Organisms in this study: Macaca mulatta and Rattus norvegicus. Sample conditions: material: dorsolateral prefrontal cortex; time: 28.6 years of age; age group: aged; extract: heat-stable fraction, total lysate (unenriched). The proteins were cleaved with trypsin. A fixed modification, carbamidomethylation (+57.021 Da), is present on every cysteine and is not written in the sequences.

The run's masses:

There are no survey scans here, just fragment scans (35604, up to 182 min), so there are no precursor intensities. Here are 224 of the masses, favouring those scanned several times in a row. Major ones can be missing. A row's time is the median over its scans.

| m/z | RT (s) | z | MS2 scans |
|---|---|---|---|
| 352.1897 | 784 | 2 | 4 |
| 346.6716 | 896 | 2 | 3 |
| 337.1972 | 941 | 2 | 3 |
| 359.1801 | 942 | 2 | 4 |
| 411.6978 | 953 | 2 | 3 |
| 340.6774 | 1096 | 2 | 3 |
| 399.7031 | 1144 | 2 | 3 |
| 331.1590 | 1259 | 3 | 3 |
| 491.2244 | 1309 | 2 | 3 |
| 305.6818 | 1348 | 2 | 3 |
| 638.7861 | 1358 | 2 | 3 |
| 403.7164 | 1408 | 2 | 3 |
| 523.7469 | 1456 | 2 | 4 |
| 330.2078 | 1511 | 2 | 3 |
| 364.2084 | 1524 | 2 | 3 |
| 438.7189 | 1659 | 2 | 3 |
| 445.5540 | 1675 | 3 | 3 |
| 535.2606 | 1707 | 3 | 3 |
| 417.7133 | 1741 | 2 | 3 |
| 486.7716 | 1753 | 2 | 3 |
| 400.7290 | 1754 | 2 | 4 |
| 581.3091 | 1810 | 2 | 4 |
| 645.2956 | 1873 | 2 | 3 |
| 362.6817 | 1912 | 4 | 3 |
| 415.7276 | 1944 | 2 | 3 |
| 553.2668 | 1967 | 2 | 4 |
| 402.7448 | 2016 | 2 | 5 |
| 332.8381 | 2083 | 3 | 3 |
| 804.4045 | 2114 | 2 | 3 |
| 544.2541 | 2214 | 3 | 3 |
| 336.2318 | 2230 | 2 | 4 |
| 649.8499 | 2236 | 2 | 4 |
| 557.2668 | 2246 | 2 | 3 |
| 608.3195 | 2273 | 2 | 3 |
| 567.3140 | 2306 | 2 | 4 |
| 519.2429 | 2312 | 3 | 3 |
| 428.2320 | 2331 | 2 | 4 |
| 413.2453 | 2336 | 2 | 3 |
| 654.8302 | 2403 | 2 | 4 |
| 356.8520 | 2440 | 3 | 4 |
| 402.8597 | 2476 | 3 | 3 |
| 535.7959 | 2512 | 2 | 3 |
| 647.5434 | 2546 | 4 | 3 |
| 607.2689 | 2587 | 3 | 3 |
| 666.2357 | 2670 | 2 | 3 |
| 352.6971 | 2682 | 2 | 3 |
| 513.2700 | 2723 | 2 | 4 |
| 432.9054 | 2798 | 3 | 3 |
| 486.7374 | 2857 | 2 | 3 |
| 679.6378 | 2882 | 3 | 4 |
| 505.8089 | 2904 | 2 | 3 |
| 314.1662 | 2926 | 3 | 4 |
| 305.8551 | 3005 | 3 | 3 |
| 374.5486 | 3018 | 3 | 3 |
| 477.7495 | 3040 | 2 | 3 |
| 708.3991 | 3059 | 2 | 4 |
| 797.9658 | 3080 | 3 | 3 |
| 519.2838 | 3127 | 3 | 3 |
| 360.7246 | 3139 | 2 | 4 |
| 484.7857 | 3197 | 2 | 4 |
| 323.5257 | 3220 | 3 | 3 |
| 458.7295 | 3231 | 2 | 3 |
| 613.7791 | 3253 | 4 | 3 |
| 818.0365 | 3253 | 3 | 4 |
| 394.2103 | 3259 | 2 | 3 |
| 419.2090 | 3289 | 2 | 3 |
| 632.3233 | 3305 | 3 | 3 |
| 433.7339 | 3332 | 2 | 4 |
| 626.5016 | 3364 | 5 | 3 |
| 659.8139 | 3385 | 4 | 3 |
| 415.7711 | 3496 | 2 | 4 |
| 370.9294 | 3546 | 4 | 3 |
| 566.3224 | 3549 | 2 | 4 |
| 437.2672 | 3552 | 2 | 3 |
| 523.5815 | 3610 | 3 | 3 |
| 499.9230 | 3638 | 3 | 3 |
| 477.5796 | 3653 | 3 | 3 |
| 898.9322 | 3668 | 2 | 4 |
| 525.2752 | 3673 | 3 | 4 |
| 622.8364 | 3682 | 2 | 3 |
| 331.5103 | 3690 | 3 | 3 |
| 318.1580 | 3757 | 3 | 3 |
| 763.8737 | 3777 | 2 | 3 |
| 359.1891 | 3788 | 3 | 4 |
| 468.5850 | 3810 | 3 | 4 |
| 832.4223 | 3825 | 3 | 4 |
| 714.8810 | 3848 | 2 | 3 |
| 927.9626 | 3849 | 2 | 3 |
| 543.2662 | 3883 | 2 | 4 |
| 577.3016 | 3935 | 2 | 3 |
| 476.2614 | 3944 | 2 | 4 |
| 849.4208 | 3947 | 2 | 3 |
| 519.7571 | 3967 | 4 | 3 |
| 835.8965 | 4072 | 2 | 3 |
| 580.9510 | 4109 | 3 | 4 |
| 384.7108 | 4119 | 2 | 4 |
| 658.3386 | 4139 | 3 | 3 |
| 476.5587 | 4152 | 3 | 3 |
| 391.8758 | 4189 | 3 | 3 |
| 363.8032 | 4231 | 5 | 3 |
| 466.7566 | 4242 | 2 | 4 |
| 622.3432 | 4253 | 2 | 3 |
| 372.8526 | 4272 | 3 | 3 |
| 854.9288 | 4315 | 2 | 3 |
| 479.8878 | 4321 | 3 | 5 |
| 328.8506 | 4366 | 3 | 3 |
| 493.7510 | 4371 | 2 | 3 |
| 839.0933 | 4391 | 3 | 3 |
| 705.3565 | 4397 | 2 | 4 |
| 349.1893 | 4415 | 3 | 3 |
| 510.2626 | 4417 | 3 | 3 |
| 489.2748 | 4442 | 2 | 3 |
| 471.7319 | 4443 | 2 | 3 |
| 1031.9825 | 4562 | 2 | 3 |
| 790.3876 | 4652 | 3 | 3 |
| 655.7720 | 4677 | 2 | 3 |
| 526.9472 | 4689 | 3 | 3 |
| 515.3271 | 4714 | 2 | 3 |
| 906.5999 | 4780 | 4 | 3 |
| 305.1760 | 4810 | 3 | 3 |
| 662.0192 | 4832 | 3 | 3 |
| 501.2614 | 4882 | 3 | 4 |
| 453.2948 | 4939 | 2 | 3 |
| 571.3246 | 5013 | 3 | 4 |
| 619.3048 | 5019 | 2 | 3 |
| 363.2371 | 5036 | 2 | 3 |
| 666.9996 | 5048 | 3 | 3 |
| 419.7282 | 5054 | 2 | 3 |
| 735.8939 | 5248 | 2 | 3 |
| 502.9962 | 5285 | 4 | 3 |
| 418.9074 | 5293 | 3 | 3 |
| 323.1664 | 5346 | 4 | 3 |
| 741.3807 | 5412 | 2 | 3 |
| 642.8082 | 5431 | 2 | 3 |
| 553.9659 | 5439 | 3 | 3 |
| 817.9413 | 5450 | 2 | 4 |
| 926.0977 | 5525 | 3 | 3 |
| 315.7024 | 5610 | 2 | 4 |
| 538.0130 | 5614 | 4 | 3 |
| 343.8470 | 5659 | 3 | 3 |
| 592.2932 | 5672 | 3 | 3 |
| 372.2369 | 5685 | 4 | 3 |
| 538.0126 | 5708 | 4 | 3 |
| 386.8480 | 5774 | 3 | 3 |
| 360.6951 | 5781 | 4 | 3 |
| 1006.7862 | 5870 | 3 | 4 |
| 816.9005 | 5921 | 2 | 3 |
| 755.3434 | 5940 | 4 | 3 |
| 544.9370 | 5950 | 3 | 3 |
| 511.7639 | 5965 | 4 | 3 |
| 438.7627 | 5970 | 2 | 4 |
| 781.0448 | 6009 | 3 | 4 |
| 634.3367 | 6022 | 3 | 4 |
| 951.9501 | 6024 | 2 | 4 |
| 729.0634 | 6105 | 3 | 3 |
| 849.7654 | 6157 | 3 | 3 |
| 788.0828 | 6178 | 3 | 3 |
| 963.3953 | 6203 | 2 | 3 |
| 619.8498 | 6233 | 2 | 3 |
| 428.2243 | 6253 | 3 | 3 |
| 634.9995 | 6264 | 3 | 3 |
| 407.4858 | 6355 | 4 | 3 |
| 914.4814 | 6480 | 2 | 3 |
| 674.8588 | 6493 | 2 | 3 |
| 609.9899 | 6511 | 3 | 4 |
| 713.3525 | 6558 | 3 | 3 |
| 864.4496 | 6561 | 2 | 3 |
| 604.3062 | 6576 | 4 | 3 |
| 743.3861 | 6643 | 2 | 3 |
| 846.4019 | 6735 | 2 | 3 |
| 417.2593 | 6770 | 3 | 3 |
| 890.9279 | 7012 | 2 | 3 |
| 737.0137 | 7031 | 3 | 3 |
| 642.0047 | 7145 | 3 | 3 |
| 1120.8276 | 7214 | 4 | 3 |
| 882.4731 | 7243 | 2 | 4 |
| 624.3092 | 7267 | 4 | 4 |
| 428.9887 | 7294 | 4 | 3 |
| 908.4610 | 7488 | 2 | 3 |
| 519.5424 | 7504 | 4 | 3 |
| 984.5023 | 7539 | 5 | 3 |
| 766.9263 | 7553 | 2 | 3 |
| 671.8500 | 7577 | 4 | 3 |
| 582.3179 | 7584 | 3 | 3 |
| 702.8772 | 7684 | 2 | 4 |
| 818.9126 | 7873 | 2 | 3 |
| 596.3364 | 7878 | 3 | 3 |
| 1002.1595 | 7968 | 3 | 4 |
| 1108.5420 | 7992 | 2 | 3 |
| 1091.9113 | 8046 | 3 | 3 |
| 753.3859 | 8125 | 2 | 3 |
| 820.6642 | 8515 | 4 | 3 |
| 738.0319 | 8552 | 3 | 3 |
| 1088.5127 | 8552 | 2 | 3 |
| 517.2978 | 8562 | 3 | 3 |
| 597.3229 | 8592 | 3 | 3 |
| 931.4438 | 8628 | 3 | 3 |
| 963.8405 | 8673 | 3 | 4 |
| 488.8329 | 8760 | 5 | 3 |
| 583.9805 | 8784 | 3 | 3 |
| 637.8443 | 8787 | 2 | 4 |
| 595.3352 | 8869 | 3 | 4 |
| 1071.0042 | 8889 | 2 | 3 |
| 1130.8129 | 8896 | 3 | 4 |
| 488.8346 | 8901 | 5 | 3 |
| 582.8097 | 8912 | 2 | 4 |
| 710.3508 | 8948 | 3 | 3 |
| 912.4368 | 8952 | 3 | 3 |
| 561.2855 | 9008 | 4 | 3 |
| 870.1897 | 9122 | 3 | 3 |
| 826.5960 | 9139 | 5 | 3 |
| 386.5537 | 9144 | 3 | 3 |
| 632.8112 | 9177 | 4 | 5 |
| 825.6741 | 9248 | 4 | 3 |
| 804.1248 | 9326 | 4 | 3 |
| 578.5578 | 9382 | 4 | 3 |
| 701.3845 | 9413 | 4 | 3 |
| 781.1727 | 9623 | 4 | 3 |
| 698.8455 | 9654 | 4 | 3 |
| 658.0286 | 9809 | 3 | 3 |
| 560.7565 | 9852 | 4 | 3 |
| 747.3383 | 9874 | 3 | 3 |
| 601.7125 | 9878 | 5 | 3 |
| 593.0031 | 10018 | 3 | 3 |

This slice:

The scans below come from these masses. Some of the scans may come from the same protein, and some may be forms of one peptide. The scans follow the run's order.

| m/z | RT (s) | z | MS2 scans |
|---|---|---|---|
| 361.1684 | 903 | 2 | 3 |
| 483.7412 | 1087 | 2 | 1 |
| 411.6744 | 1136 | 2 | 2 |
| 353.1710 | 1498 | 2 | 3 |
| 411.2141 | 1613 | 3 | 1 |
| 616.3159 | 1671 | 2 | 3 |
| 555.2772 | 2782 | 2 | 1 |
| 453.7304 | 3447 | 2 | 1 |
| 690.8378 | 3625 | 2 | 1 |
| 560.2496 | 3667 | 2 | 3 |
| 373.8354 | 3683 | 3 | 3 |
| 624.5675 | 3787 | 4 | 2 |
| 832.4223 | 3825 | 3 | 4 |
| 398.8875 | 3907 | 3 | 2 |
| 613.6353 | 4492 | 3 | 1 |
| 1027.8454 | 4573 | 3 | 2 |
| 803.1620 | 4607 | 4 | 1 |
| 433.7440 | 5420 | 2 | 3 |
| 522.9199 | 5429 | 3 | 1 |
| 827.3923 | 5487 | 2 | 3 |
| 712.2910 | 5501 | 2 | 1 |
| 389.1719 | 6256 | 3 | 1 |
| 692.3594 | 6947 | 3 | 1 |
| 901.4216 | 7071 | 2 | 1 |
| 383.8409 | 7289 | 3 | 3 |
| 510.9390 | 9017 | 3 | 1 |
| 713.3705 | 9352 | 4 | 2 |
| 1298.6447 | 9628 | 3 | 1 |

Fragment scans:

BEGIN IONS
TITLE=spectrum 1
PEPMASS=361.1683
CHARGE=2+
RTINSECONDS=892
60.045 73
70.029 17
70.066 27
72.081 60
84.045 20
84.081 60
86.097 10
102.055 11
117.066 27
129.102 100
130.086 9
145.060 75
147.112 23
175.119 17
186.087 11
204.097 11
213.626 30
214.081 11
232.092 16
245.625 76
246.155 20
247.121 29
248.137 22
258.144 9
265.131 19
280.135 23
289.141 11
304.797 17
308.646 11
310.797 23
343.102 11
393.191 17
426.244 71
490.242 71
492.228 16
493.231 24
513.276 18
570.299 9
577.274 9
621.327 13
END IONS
Interpreted peaks: 245.625 (y(4)++); 145.060 (b(2)); 60.045 (a(1)); 490.242 (y(4)); 426.244 (y(4)-CH4SO); 213.626 (y(4)-CH4SO++); 70.066 (imm(P)); 117.066 (a(2)); 280.135 (y(5)-H2O++); 246.155 (y(2)); 513.276 (y(5)-CH4SO); 175.119 (y(1)); 393.191 (y(3)); 232.092 (b(3)); 289.141 (y(5)++); 214.081 (b(3)-H2O); 204.097 (a(3)); 308.646 (y(6)-H2O++); 577.274 (y(5)); 570.299 (y(6)-CH4SO)
Candidate sequences:
  SGSPM[Oxidation]AR	almost certain
Protein: Myelin basic protein (EGK_09789, A0A8J8YSG1)

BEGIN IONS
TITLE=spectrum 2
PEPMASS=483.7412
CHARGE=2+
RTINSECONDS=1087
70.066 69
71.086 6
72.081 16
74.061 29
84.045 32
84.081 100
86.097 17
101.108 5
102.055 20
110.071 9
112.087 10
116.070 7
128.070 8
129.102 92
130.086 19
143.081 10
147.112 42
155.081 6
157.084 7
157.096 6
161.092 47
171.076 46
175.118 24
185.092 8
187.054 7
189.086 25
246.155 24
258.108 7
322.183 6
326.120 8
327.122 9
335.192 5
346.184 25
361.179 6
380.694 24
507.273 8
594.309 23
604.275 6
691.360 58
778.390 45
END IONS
Interpreted peaks: 84.081 (imm(K-NH3)); 129.102 (y(1)-H2O); 70.066 (imm(P)); 691.360 (y(7)); 161.092 (a(2)); 171.076 (b(2)-H2O); 778.390 (y(8)); 147.112 (y(1)); 74.061 (a(1)); 189.086 (b(2)); 346.184 (y(7)++); 380.694 (y(8)-H2O++); 594.309 (y(6)); 130.086 (y(1)-NH3); 507.273 (y(5)); 185.092 (int(SP)); 258.108 (b(3)-H2O); 157.096 (int(SP-CO)); 335.192 (y(3)); 101.108 (imm(K))
Candidate sequences:
  TSSPSTASTK	almost certain
Protein: Adenomatous polyposis coli protein (EGK_16751, G7MVJ3)

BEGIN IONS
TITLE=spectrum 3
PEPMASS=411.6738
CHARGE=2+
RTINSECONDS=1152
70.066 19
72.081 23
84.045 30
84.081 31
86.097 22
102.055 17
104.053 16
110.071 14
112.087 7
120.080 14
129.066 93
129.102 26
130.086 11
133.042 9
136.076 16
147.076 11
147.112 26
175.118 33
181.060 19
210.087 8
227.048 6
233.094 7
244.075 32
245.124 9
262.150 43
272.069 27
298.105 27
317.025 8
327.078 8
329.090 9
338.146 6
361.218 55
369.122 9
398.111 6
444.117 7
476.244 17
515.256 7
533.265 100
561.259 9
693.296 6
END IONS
Interpreted peaks: 533.265 (y(5)); 361.218 (y(3)); 262.150 (y(2)); 175.118 (y(1)); 84.045 (imm(E-H2O)); 272.069 (b(2)-H2O); 72.081 (imm(V)); 102.055 (a(1)); 476.244 (y(4)); 329.090 (b(3)-H2O); 133.042 (imm(C(cam))); 245.124 (y(2)-NH3); 444.117 (b(4)-H2O); 515.256 (y(5)-H2O); 112.087 (imm(R-NH3)); 693.296 (y(6)); 338.146 (y(6)-H2O++)
Candidate sequences:
  ECGDVSR	almost certain
Protein: Transcription elongation factor A like 5 (TCEAL5, F6XD25)

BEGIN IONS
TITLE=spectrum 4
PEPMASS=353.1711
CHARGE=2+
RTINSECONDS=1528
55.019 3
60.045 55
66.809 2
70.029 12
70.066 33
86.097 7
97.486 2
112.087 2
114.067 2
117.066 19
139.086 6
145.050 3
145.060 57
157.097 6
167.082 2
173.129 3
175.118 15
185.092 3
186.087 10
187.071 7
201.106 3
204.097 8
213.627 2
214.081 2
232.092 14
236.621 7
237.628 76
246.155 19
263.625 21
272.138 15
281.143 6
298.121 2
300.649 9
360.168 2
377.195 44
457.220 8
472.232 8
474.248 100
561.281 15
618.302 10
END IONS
Relative to scan 1, the neutral mass is about 15.99 Da lighter. Recurring here: that scan's b(2), b(3), y(1) and y(2). Shifted by that mass, divided by the ion's charge: scan 1's y(3) to 377.195, y(4) to 474.248, y(4)++ to 237.628, y(5) to 561.281, y(5)++ to 281.143.
Interpreted peaks: 474.248 (y(4)); 237.628 (y(4)++); 145.060 (b(2)); 60.045 (a(1)); 377.195 (y(3)); 70.066 (imm(P)); 117.066 (a(2)); 246.155 (y(2)); 175.118 (y(1)); 561.281 (y(5)); 272.138 (y(5)-H2O++); 232.092 (b(3)); 618.302 (y(6)); 300.649 (y(6)-H2O++); 204.097 (a(3)); 457.220 (y(4)-NH3); 157.097 (int(SP-CO)); 281.143 (y(5)++); 185.092 (int(SP)); 214.081 (b(3)-H2O); 167.082 (int(SP-H2O)); 360.168 (y(3)-NH3); 112.087 (imm(R-NH3))
Candidate sequences:
  SGSPMAR	almost certain
Protein: Myelin basic protein (EGK_09789, A0A8J8YSG1)

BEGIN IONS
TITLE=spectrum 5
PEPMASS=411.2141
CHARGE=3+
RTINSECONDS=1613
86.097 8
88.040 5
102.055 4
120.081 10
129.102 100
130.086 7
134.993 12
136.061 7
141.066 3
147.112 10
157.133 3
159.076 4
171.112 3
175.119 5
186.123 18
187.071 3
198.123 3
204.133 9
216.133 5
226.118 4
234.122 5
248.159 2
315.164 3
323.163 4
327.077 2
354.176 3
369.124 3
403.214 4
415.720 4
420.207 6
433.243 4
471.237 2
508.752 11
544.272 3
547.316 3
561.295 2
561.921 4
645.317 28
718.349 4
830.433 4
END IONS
Interpreted peaks: 129.102 (y(1)-H2O); 645.317 (y(6)); 186.123 (y(2)-H2O); 508.752 (y(10)++); 147.112 (y(1)); 204.133 (y(2)); 130.086 (y(1)-NH3); 420.207 (y(4)); 216.133 (b(2)); 323.163 (y(6)++); 830.433 (y(8)); 102.055 (imm(E)); 415.720 (y(8)++); 198.123 (b(2)-H2O); 315.164 (y(3)-H2O); 471.237 (y(9)-H2O++)
Candidate sequences:
  SKGEGKPQSEGK	almost certain
Protein: Transcription elongation factor A like 5 (TCEAL5, F6XD25)

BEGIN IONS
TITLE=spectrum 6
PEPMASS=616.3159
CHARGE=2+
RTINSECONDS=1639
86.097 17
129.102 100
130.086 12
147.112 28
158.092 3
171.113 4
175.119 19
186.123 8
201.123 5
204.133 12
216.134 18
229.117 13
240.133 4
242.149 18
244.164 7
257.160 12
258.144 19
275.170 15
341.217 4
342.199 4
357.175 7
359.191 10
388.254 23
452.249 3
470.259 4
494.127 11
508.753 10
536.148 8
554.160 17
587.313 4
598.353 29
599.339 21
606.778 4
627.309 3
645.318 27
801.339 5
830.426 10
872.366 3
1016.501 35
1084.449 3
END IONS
Same neutral mass as scan 5, at another charge and at about the same time. The peaks in common include that scan's b(2), y(1), y(2), y(6), y(8) and y(10)++.
Interpreted peaks: 129.102 (y(1)-H2O); 1016.501 (y(10)); 147.112 (y(1)); 645.318 (y(6)); 216.134 (b(2)); 204.133 (y(2)); 130.086 (y(1)-NH3); 830.426 (y(8)); 508.753 (y(10)++); 186.123 (y(2)-H2O); 587.313 (b(6)); 627.309 (y(6)-H2O)
Candidate sequences:
  SKGEGKPQSEGK	highly likely
Protein: Transcription elongation factor A like 5 (TCEAL5, F6XD25)

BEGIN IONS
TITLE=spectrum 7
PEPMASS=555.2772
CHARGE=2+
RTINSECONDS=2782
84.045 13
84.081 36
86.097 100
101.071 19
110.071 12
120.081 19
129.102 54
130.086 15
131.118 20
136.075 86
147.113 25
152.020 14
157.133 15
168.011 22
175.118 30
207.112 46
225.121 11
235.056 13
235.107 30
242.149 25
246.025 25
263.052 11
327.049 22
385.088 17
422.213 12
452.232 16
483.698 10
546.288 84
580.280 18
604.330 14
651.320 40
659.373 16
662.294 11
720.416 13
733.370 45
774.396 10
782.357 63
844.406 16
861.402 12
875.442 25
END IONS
Interpreted peaks: 86.097 (imm(L/I)); 136.075 (imm(Y)); 546.288 (y(5)); 129.102 (y(1)-H2O); 207.112 (a(2)); 84.081 (imm(K-NH3)); 235.107 (b(2)); 147.113 (y(1)); 875.442 (y(8)); 101.071 (imm(Q)); 659.373 (y(6)); 130.086 (y(1)-NH3); 84.045 (imm(Q-NH3)); 774.396 (y(7))
Candidate sequences:
  YATDIPSSQK	almost certain
Protein: Adenomatous polyposis coli protein (EGK_16751, G7MVJ3)

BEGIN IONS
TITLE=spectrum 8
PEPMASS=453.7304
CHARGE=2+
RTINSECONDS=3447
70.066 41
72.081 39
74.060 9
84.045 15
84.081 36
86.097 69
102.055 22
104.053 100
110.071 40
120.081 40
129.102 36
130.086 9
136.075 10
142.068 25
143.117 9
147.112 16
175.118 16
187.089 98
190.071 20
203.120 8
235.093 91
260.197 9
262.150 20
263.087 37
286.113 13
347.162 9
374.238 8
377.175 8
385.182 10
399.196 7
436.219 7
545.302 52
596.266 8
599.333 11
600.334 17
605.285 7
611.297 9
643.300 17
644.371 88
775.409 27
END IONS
Interpreted peaks: 104.053 (imm(M)); 235.093 (a(2)); 644.371 (y(6)); 86.097 (imm(L/I)); 545.302 (y(5)); 72.081 (imm(V)); 263.087 (b(2)); 129.102 (y(1)-H2O); 84.081 (imm(K-NH3)); 775.409 (y(7)); 147.112 (y(1)); 286.113 (int(GNN)); 385.182 (int(VGNN)); 260.197 (y(2)); 130.086 (y(1)-NH3); 374.238 (y(3)); 399.196 (int(GNNL))
Candidate sequences:
  MMVGNNLK	almost certain
Protein: Calcineurin subunit B type 1 (Ppp3r1, P63100, Rattus norvegicus) (or a close relative)

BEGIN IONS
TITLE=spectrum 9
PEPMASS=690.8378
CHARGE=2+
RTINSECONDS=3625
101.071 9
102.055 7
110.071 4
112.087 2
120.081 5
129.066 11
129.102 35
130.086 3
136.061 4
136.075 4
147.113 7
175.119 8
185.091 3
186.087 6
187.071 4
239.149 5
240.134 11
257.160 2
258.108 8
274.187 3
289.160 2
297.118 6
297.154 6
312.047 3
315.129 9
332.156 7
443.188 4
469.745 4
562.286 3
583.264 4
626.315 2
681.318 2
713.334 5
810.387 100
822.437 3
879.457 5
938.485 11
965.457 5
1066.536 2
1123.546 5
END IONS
Interpreted peaks: 810.387 (y(8)); 129.066 (b(2)); 938.485 (y(9)); 101.071 (a(2)); 315.129 (b(4)); 175.119 (y(1)); 258.108 (b(3)); 102.055 (imm(E)); 297.118 (b(4)-H2O); 186.087 (int(GQ)); 713.334 (y(7)); 120.081 (imm(F)); 187.071 (int(EG)); 469.745 (y(9)++); 136.075 (imm(Y)); 443.188 (b(5)); 562.286 (y(11)++); 1066.536 (y(10)); 257.160 (int(QK)); 112.087 (imm(R-NH3)); 289.160 (y(3))
Candidate sequences:
  GAEGQKPGFGYGGR	almost certain
Protein: Myelin basic protein (EGK_09789, A0A8J8YSG1)

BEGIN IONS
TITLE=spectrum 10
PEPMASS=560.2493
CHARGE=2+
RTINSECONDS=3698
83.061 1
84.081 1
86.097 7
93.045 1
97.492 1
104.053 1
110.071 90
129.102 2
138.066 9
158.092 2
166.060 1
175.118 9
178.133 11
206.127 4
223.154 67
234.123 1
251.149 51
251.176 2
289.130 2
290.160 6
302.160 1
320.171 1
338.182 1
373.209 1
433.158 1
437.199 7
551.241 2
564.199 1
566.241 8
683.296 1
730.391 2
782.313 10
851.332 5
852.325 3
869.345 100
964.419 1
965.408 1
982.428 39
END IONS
Interpreted peaks: 869.345 (y(7)); 110.071 (imm(H)); 223.154 (a(2)); 251.149 (b(2)); 982.428 (y(8)); 782.313 (y(6)); 175.118 (y(1)); 566.241 (y(4)); 86.097 (imm(L/I)); 437.199 (y(3)); 851.332 (y(7)-H2O); 852.325 (y(7)-NH3); 551.241 (parent-H2O++); 289.130 (y(2)-NH3); 158.092 (y(1)-NH3); 683.296 (b(6)); 965.408 (y(8)-NH3); 433.158 (int(SSEE)); 338.182 (b(3)); 964.419 (y(8)-H2O); 104.053 (imm(M)); 320.171 (b(3)-H2O)
Candidate sequences:
  HLSSEEMMR	almost certain
Protein: Transcription elongation factor A like 5 (TCEAL5, F6XD25)

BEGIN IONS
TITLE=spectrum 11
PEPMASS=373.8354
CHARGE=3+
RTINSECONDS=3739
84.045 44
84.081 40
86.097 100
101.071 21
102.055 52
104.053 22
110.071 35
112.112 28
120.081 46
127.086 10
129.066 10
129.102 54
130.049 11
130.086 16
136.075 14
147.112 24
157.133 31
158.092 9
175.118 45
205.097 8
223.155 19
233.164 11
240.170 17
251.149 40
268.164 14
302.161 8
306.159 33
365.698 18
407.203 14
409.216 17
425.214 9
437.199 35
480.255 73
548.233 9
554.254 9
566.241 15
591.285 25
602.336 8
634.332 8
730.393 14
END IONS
Same neutral mass as scan 10, at another charge. The peaks in common include scan 10's b(2), y(1), y(3) and y(4).
Interpreted peaks: 86.097 (imm(L/I)); 102.055 (imm(E)); 175.118 (y(1)); 84.045 (imm(E-H2O)); 251.149 (b(2)); 437.199 (y(3)); 110.071 (imm(H)); 306.159 (y(2)); 104.053 (imm(M)); 223.155 (a(2)); 566.241 (y(4)); 407.203 (b(4)-H2O); 158.092 (y(1)-NH3); 425.214 (b(4)); 554.254 (b(5)); 548.233 (y(4)-H2O)
Candidate sequences:
  HLSSEEMMR	almost certain
Protein: Transcription elongation factor A like 5 (TCEAL5, F6XD25)

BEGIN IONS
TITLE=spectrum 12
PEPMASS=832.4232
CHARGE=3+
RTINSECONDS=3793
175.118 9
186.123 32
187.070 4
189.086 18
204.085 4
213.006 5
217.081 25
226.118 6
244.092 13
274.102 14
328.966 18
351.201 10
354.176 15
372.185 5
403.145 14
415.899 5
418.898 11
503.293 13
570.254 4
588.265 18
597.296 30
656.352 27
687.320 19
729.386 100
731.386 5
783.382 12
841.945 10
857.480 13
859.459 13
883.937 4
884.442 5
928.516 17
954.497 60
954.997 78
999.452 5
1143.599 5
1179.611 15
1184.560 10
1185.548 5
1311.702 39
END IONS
Interpreted peaks: 729.386 (y(6)); 954.997 (y(18)++ 13C); 954.497 (y(18)++); 1311.702 (y(12)); 186.123 (int(GK)); 597.296 (int(PQGEGK)); 656.352 (y(12)++); 217.081 (b(2)); 588.265 (b(6)); 189.086 (a(2)); 928.516 (y(8)); 403.145 (b(4)); 274.102 (b(3)); 857.480 (y(7)); 503.293 (y(4)); 244.092 (int(GEG)); 1184.560 (b(12)); 841.945 (y(16)++); 175.118 (y(1)); 226.118 (int(PQ)); 884.442 (b(18)++ 13C); 1143.599 (y(10)); 372.185 (int(GEGK)); 187.070 (int(EG)); 570.254 (b(6)-H2O); 883.937 (b(18)++)
Candidate sequences:
  SEGEGKPQGEGKPASQAKPESQLR	almost certain
Protein: Transcription elongation factor A protein-like 3 (TCEAL3, H9FQJ4)

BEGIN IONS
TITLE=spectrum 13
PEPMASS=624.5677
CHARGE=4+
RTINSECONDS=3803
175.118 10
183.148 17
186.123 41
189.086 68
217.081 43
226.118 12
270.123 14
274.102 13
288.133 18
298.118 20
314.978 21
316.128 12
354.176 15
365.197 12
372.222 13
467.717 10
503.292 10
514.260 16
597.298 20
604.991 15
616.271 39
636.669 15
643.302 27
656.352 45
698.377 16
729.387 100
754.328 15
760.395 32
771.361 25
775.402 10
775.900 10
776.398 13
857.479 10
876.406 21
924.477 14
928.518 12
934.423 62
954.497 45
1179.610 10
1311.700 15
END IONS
The same neutral mass as scan 12, in a different charge state and at about the same time. The peaks in common include scan 12's y(1), y(4), y(6), y(7), y(8), y(12), y(12)++ and y(18)++.
Interpreted peaks: 729.387 (y(6)); 189.086 (a(2)); 954.497 (y(18)++); 656.352 (y(12)++); 217.081 (b(2)); 186.123 (int(GK)); 760.395 (y(22)+++); 597.298 (int(PQGEGK)); 698.377 (y(20)+++); 636.669 (y(18)+++); 1311.700 (y(12)); 274.102 (b(3)); 365.197 (y(6)++); 928.518 (y(8)); 226.118 (int(PQ)); 857.479 (y(7)); 503.292 (y(4)); 175.118 (y(1))
Candidate sequences:
  SEGEGKPQGEGKPASQAKPESQLR	highly likely
Protein: Transcription elongation factor A protein-like 3 (TCEAL3, H9FQJ4)

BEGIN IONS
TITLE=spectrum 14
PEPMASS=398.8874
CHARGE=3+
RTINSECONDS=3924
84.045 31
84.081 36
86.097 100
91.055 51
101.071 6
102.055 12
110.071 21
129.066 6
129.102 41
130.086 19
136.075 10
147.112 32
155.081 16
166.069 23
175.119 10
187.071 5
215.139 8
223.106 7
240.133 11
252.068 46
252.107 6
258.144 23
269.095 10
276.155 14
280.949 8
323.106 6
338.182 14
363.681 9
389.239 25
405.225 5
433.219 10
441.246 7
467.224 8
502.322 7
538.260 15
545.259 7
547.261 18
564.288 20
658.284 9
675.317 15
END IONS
Interpreted peaks: 86.097 (imm(L/I)); 129.102 (y(1)-H2O); 84.081 (imm(K-NH3)); 147.112 (y(1)); 84.045 (imm(E-H2O)); 389.239 (y(3)); 258.144 (y(2)-H2O); 110.071 (imm(H)); 130.086 (y(1)-NH3); 547.261 (b(5)-H2O); 675.317 (b(6)-H2O); 276.155 (y(2)); 102.055 (a(1)); 433.219 (b(4)-H2O); 502.322 (y(4)); 441.246 (y(7)++); 101.071 (imm(Q)); 252.107 (int(HN))
Candidate sequences:
  EAIHNQLLEK	almost certain
Protein: Prefoldin subunit 1 (EGK_16914, A0A8J8Y8M9)

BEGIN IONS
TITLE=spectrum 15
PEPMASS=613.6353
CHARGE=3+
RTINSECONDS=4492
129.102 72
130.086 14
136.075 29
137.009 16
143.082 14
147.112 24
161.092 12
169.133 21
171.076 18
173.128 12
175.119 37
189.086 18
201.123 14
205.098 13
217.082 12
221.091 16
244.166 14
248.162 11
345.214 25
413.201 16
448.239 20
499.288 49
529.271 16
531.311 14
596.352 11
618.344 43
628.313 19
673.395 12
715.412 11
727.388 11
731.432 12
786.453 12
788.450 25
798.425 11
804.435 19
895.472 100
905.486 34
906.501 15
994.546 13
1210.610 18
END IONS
Interpreted peaks: 895.472 (y(8)); 175.119 (y(1)); 448.239 (y(8)++); 628.313 (y(5)); 1210.610 (y(11)); 189.086 (b(2)); 171.076 (b(2)-H2O); 413.201 (int(PVSE)); 994.546 (y(9)); 161.092 (a(2)); 727.388 (y(6)); 798.425 (y(7))
Candidate sequences:
  STEDPVSEVPAVSQHTR	almost certain
Protein: Adenomatous polyposis coli protein (EGK_16751, G7MVJ3)

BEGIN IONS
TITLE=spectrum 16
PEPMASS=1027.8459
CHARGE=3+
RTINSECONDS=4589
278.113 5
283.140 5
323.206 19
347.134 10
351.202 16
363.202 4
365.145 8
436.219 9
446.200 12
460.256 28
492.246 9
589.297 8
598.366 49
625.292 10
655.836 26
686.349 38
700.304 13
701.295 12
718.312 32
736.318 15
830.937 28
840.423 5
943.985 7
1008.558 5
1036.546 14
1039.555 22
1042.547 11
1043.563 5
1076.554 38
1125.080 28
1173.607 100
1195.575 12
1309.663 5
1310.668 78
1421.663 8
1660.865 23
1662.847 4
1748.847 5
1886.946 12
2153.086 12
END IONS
Interpreted peaks: 1173.607 (y(23)++); 1310.668 (y(12)); 598.366 (y(5)); 1076.554 (y(21)++); 718.312 (b(8)-H2O); 460.256 (int(PPPPA)); 1125.080 (y(22)++); 830.937 (y(16)++); 655.836 (y(12)++); 1660.865 (y(16)); 1039.555 (y(9)); 351.202 (int(PGPV)); 736.318 (b(8)); 1886.946 (y(18)); 1195.575 (b(13)); 446.200 (b(5)-H2O); 347.134 (b(4)-H2O); 492.246 (int(PPAPE)); 589.297 (int(PPPAPE)); 365.145 (b(4)); 1421.663 (b(15)); 943.985 (y(18)++); 1309.663 (y(26)++); 278.113 (b(3)); 363.202 (int(PPPA))
Candidate sequences:
  YGGSVGSQPPPPAPEPGPVPSSPSQEPPTKR	highly likely
Protein: UBX domain-containing protein 1 (UBXN1, H9Z9J6)

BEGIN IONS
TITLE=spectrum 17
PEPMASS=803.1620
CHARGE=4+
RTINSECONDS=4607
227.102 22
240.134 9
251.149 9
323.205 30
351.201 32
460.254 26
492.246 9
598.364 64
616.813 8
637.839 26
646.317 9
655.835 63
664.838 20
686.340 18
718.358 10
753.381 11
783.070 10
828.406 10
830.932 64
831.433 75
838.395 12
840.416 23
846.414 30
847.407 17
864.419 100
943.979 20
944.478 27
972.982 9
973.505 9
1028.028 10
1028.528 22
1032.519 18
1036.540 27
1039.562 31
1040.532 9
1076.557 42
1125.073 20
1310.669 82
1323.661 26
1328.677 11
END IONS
Relative to scan 16, this peptide measures about 128.10 Da heavier. The peaks in common include that scan's y(5), y(9), y(12), y(12)++, y(16)++, y(18)++, y(21)++ and y(22)++. Shifted by that mass: that scan's b(8) to 864.419 (b(9) here), b(13) to 1323.661 (b(14) here).
Interpreted peaks: 864.419 (b(9)); 1310.669 (y(12)); 831.433 (y(16)++ 13C); 830.932 (y(16)++); 598.364 (y(5)); 655.835 (y(12)++); 1076.557 (y(21)++); 351.201 (int(PGPV)); 1039.562 (y(9)); 846.414 (b(9)-H2O); 944.478 (y(18)++ 13C); 1323.661 (b(14)); 460.254 (int(PPPPA)); 227.102 (int(PE)); 1028.528 (y(20)++ 13C); 943.979 (y(18)++); 1125.073 (y(22)++); 1028.028 (y(20)++); 718.358 (b(8)-H2O); 492.246 (int(PPAPE)); 973.505 (y(30)+++)
Candidate sequences:
  KYGGSVGSQPPPPAPEPGPVPSSPSQEPPTKR	highly likely
Protein: UBX domain-containing protein 1 (UBXN1, H9Z9J6)

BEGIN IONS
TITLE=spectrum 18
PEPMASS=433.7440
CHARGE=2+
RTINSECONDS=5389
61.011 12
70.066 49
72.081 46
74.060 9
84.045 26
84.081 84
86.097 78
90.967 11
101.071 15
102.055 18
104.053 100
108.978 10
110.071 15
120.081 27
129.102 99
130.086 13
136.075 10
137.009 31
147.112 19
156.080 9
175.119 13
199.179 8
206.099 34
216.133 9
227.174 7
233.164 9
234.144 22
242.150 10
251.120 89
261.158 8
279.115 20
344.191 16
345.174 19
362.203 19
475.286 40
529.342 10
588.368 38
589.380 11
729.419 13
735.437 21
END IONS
Interpreted peaks: 104.053 (imm(M)); 129.102 (y(1)-H2O); 251.120 (a(2)); 84.081 (imm(K-NH3)); 86.097 (imm(L/I)); 475.286 (y(4)); 588.368 (y(5)); 120.081 (imm(F)); 84.045 (imm(Q-NH3)); 234.144 (y(2)); 735.437 (y(6)); 279.115 (b(2)); 345.174 (y(3)-NH3); 147.112 (y(1)); 362.203 (y(3)); 344.191 (y(3)-H2O); 101.071 (imm(Q)); 130.086 (y(1)-NH3); 242.150 (int(LQ)); 216.133 (y(2)-H2O); 233.164 (int(FI-CO)); 261.158 (int(FI)); 199.179 (int(IL-CO)); 227.174 (int(IL))
Candidate sequences:
  MFILQSK	almost certain
Protein: Prefoldin subunit 1 (EGK_16914, A0A8J8Y8M9)

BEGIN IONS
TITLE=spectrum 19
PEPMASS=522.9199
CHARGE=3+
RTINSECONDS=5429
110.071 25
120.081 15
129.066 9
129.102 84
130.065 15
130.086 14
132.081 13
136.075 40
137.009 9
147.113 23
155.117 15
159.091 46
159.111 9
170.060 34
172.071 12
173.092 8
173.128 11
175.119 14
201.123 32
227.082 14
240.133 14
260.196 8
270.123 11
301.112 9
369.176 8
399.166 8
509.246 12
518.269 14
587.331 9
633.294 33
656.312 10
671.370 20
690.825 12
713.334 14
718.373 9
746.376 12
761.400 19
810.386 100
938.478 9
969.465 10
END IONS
Compared with scan 9, this peptide measures about 186.08 Da heavier. Recurring here: that scan's y(1), y(7), y(8) and y(9).
Interpreted peaks: 810.386 (y(8)); 159.091 (imm(W)); 136.075 (imm(Y)); 120.081 (imm(F)); 713.334 (y(7)); 175.119 (y(1)); 509.246 (y(5)); 690.825 (y(14)++); 656.312 (y(6)); 938.478 (y(9))
Candidate sequences:
  WGAEGQKPGFGYGGR	almost certain
Protein: Myelin basic protein (EGK_09789, A0A8J8YSG1)

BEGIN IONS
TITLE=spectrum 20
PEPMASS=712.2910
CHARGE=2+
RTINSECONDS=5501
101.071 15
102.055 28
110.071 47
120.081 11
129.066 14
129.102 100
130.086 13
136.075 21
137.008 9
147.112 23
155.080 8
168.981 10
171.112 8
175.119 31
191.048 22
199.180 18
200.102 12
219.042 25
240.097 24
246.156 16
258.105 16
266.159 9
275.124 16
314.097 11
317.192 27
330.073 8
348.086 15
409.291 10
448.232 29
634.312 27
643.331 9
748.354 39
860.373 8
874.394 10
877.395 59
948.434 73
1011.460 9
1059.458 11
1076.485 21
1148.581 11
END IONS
Interpreted peaks: no assignments
Candidate sequences: unknown

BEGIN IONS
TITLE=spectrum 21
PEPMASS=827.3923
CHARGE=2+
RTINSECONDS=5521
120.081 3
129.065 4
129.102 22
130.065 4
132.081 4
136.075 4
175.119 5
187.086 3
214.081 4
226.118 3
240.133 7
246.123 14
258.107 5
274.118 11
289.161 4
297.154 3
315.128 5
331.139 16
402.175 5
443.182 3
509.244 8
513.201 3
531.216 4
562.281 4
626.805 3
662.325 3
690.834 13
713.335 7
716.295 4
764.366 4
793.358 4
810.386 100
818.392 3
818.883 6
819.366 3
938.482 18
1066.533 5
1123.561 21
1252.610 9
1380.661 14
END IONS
Relative to scan 19, this peptide measures about 87.03 Da heavier. The peaks in common include scan 19's y(1), y(5), y(7), y(8), y(9) and y(14)++.
Interpreted peaks: 810.386 (y(8)); 1123.561 (y(11)); 938.482 (y(9)); 331.139 (b(3)); 246.123 (a(2)); 1380.661 (y(14)); 690.834 (y(14)++); 274.118 (b(2)); 1252.610 (y(12)); 509.244 (y(5)); 713.335 (y(7)); 818.883 (parent-NH3++); 402.175 (b(4)); 1066.533 (y(10)); 175.119 (y(1)); 315.128 (int(EGQ)); 258.107 (int(GAE)); 531.216 (b(5)); 129.065 (int(GA)); 289.161 (y(3)); 793.358 (y(8)-NH3); 136.075 (imm(Y)); 716.295 (b(7)); 562.281 (y(11)++); 120.081 (imm(F)); 662.325 (y(13)++); 818.392 (parent-H2O++); 626.805 (y(12)++)
Candidate sequences:
  SWGAEGQKPGFGYGGR	almost certain
Protein: Myelin basic protein (EGK_09789, A0A8J8YSG1)

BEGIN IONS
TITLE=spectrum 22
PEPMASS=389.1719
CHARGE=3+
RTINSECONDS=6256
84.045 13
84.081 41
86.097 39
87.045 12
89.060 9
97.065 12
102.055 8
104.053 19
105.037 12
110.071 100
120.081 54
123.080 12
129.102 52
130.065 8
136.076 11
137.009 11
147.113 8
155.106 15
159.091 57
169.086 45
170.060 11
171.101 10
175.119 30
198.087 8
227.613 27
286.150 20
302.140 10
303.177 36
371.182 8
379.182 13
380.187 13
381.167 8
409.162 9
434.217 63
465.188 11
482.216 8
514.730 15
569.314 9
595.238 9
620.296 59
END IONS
Interpreted peaks: 110.071 (imm(H)); 434.217 (y(3)); 620.296 (y(4)); 159.091 (imm(W)); 120.081 (imm(F)); 303.177 (y(2)); 175.119 (y(1)); 286.150 (y(2)-NH3); 104.053 (imm(M)); 84.045 (imm(Q-NH3)); 379.182 (y(5)++); 302.140 (y(4)-NH3++); 198.087 (b(3)-CH4SO); 482.216 (b(5)-CH4SO)
Candidate sequences:
  M[Oxidation]GGFHWMQR	almost certain
Protein: Transcription elongation factor A like 5 (TCEAL5, F6XD25)

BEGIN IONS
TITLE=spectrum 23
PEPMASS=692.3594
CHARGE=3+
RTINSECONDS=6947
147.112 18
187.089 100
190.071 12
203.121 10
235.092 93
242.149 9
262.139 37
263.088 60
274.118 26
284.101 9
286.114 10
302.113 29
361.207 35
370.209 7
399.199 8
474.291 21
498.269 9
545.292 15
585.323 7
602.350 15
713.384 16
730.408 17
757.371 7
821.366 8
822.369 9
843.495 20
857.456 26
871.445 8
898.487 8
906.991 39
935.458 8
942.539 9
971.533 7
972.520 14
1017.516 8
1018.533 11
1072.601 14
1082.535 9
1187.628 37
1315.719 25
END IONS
Interpreted peaks: 235.092 (a(2)); 263.088 (b(2)); 906.991 (y(16)++); 262.139 (y(2)); 1187.628 (y(10)); 361.207 (y(3)); 857.456 (y(15)++); 1315.719 (y(11)); 474.291 (y(4)); 843.495 (y(7)); 147.112 (y(1)); 730.408 (y(6)); 713.384 (y(6)-NH3); 602.350 (y(5)); 972.520 (y(17)++); 1072.601 (y(9)); 286.114 (int(GNN)); 242.149 (int(QL)); 498.269 (int(QLQQ)); 898.487 (y(16)-NH3++); 399.199 (int(GNNL)); 585.323 (y(5)-NH3); 370.209 (int(QLQ))
Candidate sequences:
  MMVGNNLKDTQLQQIVDK	almost certain
Protein: Calcineurin subunit B type 1 (Ppp3r1, P63100, Rattus norvegicus)

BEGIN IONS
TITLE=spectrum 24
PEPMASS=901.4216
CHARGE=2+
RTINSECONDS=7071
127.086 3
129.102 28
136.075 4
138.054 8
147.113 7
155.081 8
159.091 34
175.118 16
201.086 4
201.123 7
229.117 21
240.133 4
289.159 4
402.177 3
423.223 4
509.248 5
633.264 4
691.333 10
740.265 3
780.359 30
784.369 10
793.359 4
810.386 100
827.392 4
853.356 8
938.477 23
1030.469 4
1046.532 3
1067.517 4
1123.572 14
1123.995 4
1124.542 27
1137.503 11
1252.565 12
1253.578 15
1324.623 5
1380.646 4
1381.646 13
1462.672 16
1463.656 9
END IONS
Relative to scan 21, this peptide measures about 148.06 Da heavier. The peaks in common include scan 21's y(1), y(3), y(5), y(8) and y(9).
Interpreted peaks: 810.386 (y(8)); 159.091 (imm(W)); 1124.542 (y(11)); 938.477 (y(9)); 175.118 (y(1)); 1253.578 (y(12)); 1381.646 (y(14)); 691.333 (y(14)++); 784.369 (y(15)++); 155.081 (int(PG)); 509.248 (y(5)); 1324.623 (y(13)); 1067.517 (y(10)); 201.086 (int(AE)); 136.075 (imm(Y)); 793.359 (y(8)-NH3); 289.159 (y(3)); 127.086 (int(PG-CO)); 402.177 (int(SWGA))
Candidate sequences:
  FSWGAEGQ[Deamidated]KPGFGYGGR	almost certain
Protein: Myelin basic protein (EGK_09789, A0A8J8YSG1)

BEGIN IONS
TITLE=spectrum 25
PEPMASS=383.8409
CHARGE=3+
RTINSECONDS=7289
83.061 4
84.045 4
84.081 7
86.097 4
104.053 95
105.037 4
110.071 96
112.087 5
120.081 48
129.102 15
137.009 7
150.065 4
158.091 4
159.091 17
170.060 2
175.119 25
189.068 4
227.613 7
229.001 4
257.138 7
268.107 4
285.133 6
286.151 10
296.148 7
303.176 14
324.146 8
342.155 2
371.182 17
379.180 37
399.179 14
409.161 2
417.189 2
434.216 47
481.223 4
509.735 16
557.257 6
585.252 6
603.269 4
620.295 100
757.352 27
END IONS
Against scan 22, the neutral mass is about 15.99 Da lighter. The peaks in common include scan 22's y(1), y(2), y(3), y(4) and y(5)++.
Interpreted peaks: 620.295 (y(4)); 110.071 (imm(H)); 104.053 (imm(M)); 120.081 (imm(F)); 434.216 (y(3)); 379.180 (y(5)++); 757.352 (y(5)); 175.119 (y(1)); 159.091 (imm(W)); 509.735 (y(8)++); 303.176 (y(2)); 286.151 (y(2)-NH3); 324.146 (int(HW)); 257.138 (int(FH-CO)); 296.148 (int(HW-CO)); 285.133 (int(FH)); 112.087 (imm(R-NH3)); 603.269 (y(4)-NH3); 158.091 (y(1)-NH3); 84.045 (imm(Q-NH3)); 189.068 (b(2)); 481.223 (y(7)++); 417.189 (y(3)-NH3); 342.155 (int(GFH))
Candidate sequences:
  MGGFHWMQR	almost certain
Protein: Transcription elongation factor A like 5 (TCEAL5, F6XD25)

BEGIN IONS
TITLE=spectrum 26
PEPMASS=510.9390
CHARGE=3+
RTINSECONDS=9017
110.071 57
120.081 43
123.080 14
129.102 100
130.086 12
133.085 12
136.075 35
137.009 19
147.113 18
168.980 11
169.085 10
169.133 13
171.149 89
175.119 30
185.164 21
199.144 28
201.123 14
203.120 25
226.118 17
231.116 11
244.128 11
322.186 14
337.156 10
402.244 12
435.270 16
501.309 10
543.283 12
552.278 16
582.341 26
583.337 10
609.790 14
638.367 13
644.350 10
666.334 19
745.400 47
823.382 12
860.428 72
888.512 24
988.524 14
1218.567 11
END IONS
Interpreted peaks: 171.149 (a(2)); 860.428 (y(6)); 745.400 (y(5)); 120.081 (imm(F)); 136.075 (imm(Y)); 175.119 (y(1)); 199.144 (b(2)); 582.341 (y(4)); 666.334 (y(10)++); 435.270 (y(3)); 552.278 (y(8)++); 609.790 (y(9)++); 322.186 (y(2)); 988.524 (y(7)); 244.128 (int(DK)); 1218.567 (y(9))
Candidate sequences:
  VVLDDKDYFLFR isolated at M+1	highly likely
Protein: 10 kDa heat shock protein, mitochondrial (EGK_03243, A0A8J8Y758)

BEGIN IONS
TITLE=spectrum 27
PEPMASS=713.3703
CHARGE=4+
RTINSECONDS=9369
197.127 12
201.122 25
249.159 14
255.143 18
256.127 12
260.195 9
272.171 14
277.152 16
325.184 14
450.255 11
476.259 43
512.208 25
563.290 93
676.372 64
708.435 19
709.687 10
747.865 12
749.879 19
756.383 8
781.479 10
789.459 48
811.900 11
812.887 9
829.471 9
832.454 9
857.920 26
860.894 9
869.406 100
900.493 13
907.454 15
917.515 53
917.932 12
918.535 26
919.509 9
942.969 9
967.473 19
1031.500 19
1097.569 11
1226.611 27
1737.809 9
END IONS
Interpreted peaks: 869.406 (b(16)++); 563.290 (y(5)); 676.372 (y(6)); 917.515 (y(8)); 789.459 (y(7)); 476.259 (y(4)); 1226.611 (b(10)); 512.208 (int(PGGGQD)); 201.122 (int(LS)); 967.473 (b(18)++); 1031.500 (b(19)++); 255.143 (y(2)-NH3); 277.152 (b(2)); 272.171 (y(2)); 249.159 (a(2)); 325.184 (int(PVQ)); 900.493 (y(8)-NH3); 747.865 (b(14)++); 197.127 (int(PV)); 917.932 (b(17)++); 811.900 (b(15)++); 1097.569 (b(9)); 450.255 (y(8)-H2O++); 1737.809 (b(16)); 860.894 (b(16)-NH3++)
Candidate sequences:
  LYVELHRGEEPGGGQDPVQLLSGFPR	almost certain
Protein: UBX domain-containing protein 1 (UBXN1, H9Z9J6)

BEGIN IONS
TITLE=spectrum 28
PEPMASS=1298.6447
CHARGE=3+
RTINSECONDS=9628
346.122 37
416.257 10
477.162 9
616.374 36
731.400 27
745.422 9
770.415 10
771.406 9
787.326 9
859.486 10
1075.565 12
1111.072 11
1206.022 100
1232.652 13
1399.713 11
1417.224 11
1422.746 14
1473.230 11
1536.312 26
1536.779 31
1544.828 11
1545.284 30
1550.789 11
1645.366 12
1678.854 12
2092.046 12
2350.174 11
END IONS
Interpreted peaks: 346.122 (b(3)); 616.374 (y(5)); 1536.779 (y(26)-NH3++); 1545.284 (y(26)++); 731.400 (y(6)); 1422.746 (y(12)); 1075.565 (y(9)); 1678.854 (y(14)); 1111.072 (y(19)++); 1417.224 (y(24)++); 1550.789 (y(13)); 2350.174 (y(20)); 859.486 (y(7)); 416.257 (y(3)); 787.326 (b(7)-H2O); 477.162 (b(4))
Candidate sequences:
  SEEMQTVQQEQLLQ[Deamidated]ETQALQQSFLSEKDSLLQR	about even
  SEEMQTVQQEQ[Deamidated]LLQETQALQQSFLSEKDSLLQR	less likely
  SEEMQTVQQEQLLQETQ[Deamidated]ALQQSFLSEKDSLLQR	less likely
Protein: Plectin (PLEC, F7ABN9), if the peptide is right

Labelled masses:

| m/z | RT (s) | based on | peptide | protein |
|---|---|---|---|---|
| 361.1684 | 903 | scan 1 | SGSPM[Oxidation]AR | Myelin basic protein (A0A8J8YSG1) |
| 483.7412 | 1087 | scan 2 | TSSPSTASTK | Adenomatous polyposis coli protein (G7MVJ3) |
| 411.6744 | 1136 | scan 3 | ECGDVSR | TCEAL5 |
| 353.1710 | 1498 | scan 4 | SGSPMAR | Myelin basic protein (A0A8J8YSG1) |
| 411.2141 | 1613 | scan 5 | SKGEGKPQSEGK | TCEAL5 |
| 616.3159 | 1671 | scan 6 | SKGEGKPQSEGK | TCEAL5 |
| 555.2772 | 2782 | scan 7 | YATDIPSSQK | Adenomatous polyposis coli protein (G7MVJ3) |
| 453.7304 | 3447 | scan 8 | MMVGNNLK | Ppp3r1 (or a close relative) |
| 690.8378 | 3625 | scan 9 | GAEGQKPGFGYGGR | Myelin basic protein (A0A8J8YSG1) |
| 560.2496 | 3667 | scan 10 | HLSSEEMMR | TCEAL5 |
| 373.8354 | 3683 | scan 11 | HLSSEEMMR | TCEAL5 |
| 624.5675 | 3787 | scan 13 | SEGEGKPQGEGKPASQAKPESQLR | TCEAL3 |
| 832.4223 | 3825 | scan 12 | SEGEGKPQGEGKPASQAKPESQLR | TCEAL3 |
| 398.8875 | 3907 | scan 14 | EAIHNQLLEK | Prefoldin subunit 1 (A0A8J8Y8M9) |
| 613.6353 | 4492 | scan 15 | STEDPVSEVPAVSQHTR | Adenomatous polyposis coli protein (G7MVJ3) |
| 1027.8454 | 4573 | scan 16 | YGGSVGSQPPPPAPEPGPVPSSPSQEPPTKR | UBXN1 |
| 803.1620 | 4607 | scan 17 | KYGGSVGSQPPPPAPEPGPVPSSPSQEPPTKR | UBXN1 |
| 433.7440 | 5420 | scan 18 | MFILQSK | Prefoldin subunit 1 (A0A8J8Y8M9) |
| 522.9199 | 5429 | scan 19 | WGAEGQKPGFGYGGR | Myelin basic protein (A0A8J8YSG1) |
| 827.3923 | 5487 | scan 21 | SWGAEGQKPGFGYGGR | Myelin basic protein (A0A8J8YSG1) |
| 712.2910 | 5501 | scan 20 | unknown | - |
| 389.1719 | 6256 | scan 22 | M[Oxidation]GGFHWMQR | TCEAL5 |
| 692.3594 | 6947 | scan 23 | MMVGNNLKDTQLQQIVDK | Ppp3r1 |
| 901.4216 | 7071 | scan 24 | FSWGAEGQ[Deamidated]KPGFGYGGR | Myelin basic protein (A0A8J8YSG1) |
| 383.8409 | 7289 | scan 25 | MGGFHWMQR | TCEAL5 |
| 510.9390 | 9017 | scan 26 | VVLDDKDYFLFR isolated at M+1 | 10 kDa heat shock protein, mitochondrial (A0A8J8Y758) |
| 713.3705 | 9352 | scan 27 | LYVELHRGEEPGGGQDPVQLLSGFPR | UBXN1 |
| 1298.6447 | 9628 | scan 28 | SEEMQTVQQEQLLQ[Deamidated]ETQALQQSFLSEKDSLLQR (uncertain) | PLEC, if the peptide is right |

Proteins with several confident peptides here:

- Scans 1, 4, 9, 19, 21 and 24: 5 peptides of Myelin basic protein (EGK_09789, A0A8J8YSG1). These scans cover residues 248-264 and 297-303 of its 304 residues.
- Scans 2, 7 and 15: 3 peptides of Adenomatous polyposis coli protein (EGK_16751, G7MVJ3). These scans cover residues 1277-1286, 1409-1425 and 2443-2452 of its 2937 residues.
- Scans 3, 5, 6, 10, 11, 22 and 25: 4 peptides of Transcription elongation factor A like 5 (TCEAL5, F6XD25). These scans cover residues 78-89, 139-154 and 165-173 of its 206 residues.
- Scans 8 and 23: 2 peptides of Calcineurin subunit B type 1 (Ppp3r1, P63100, Rattus norvegicus). These scans cover residues 118-135 of its 170 residues. 1 of the peptides could also come from a close relative.
- Scans 14 and 18: 2 peptides of Prefoldin subunit 1 (EGK_16914, A0A8J8Y8M9). These scans cover residues 67-83 of its 122 residues.
- Scans 16, 17 and 27: 3 peptides of UBX domain-containing protein 1 (UBXN1, H9Z9J6). These scans cover residues 178-209 and 241-266 of its 310 residues.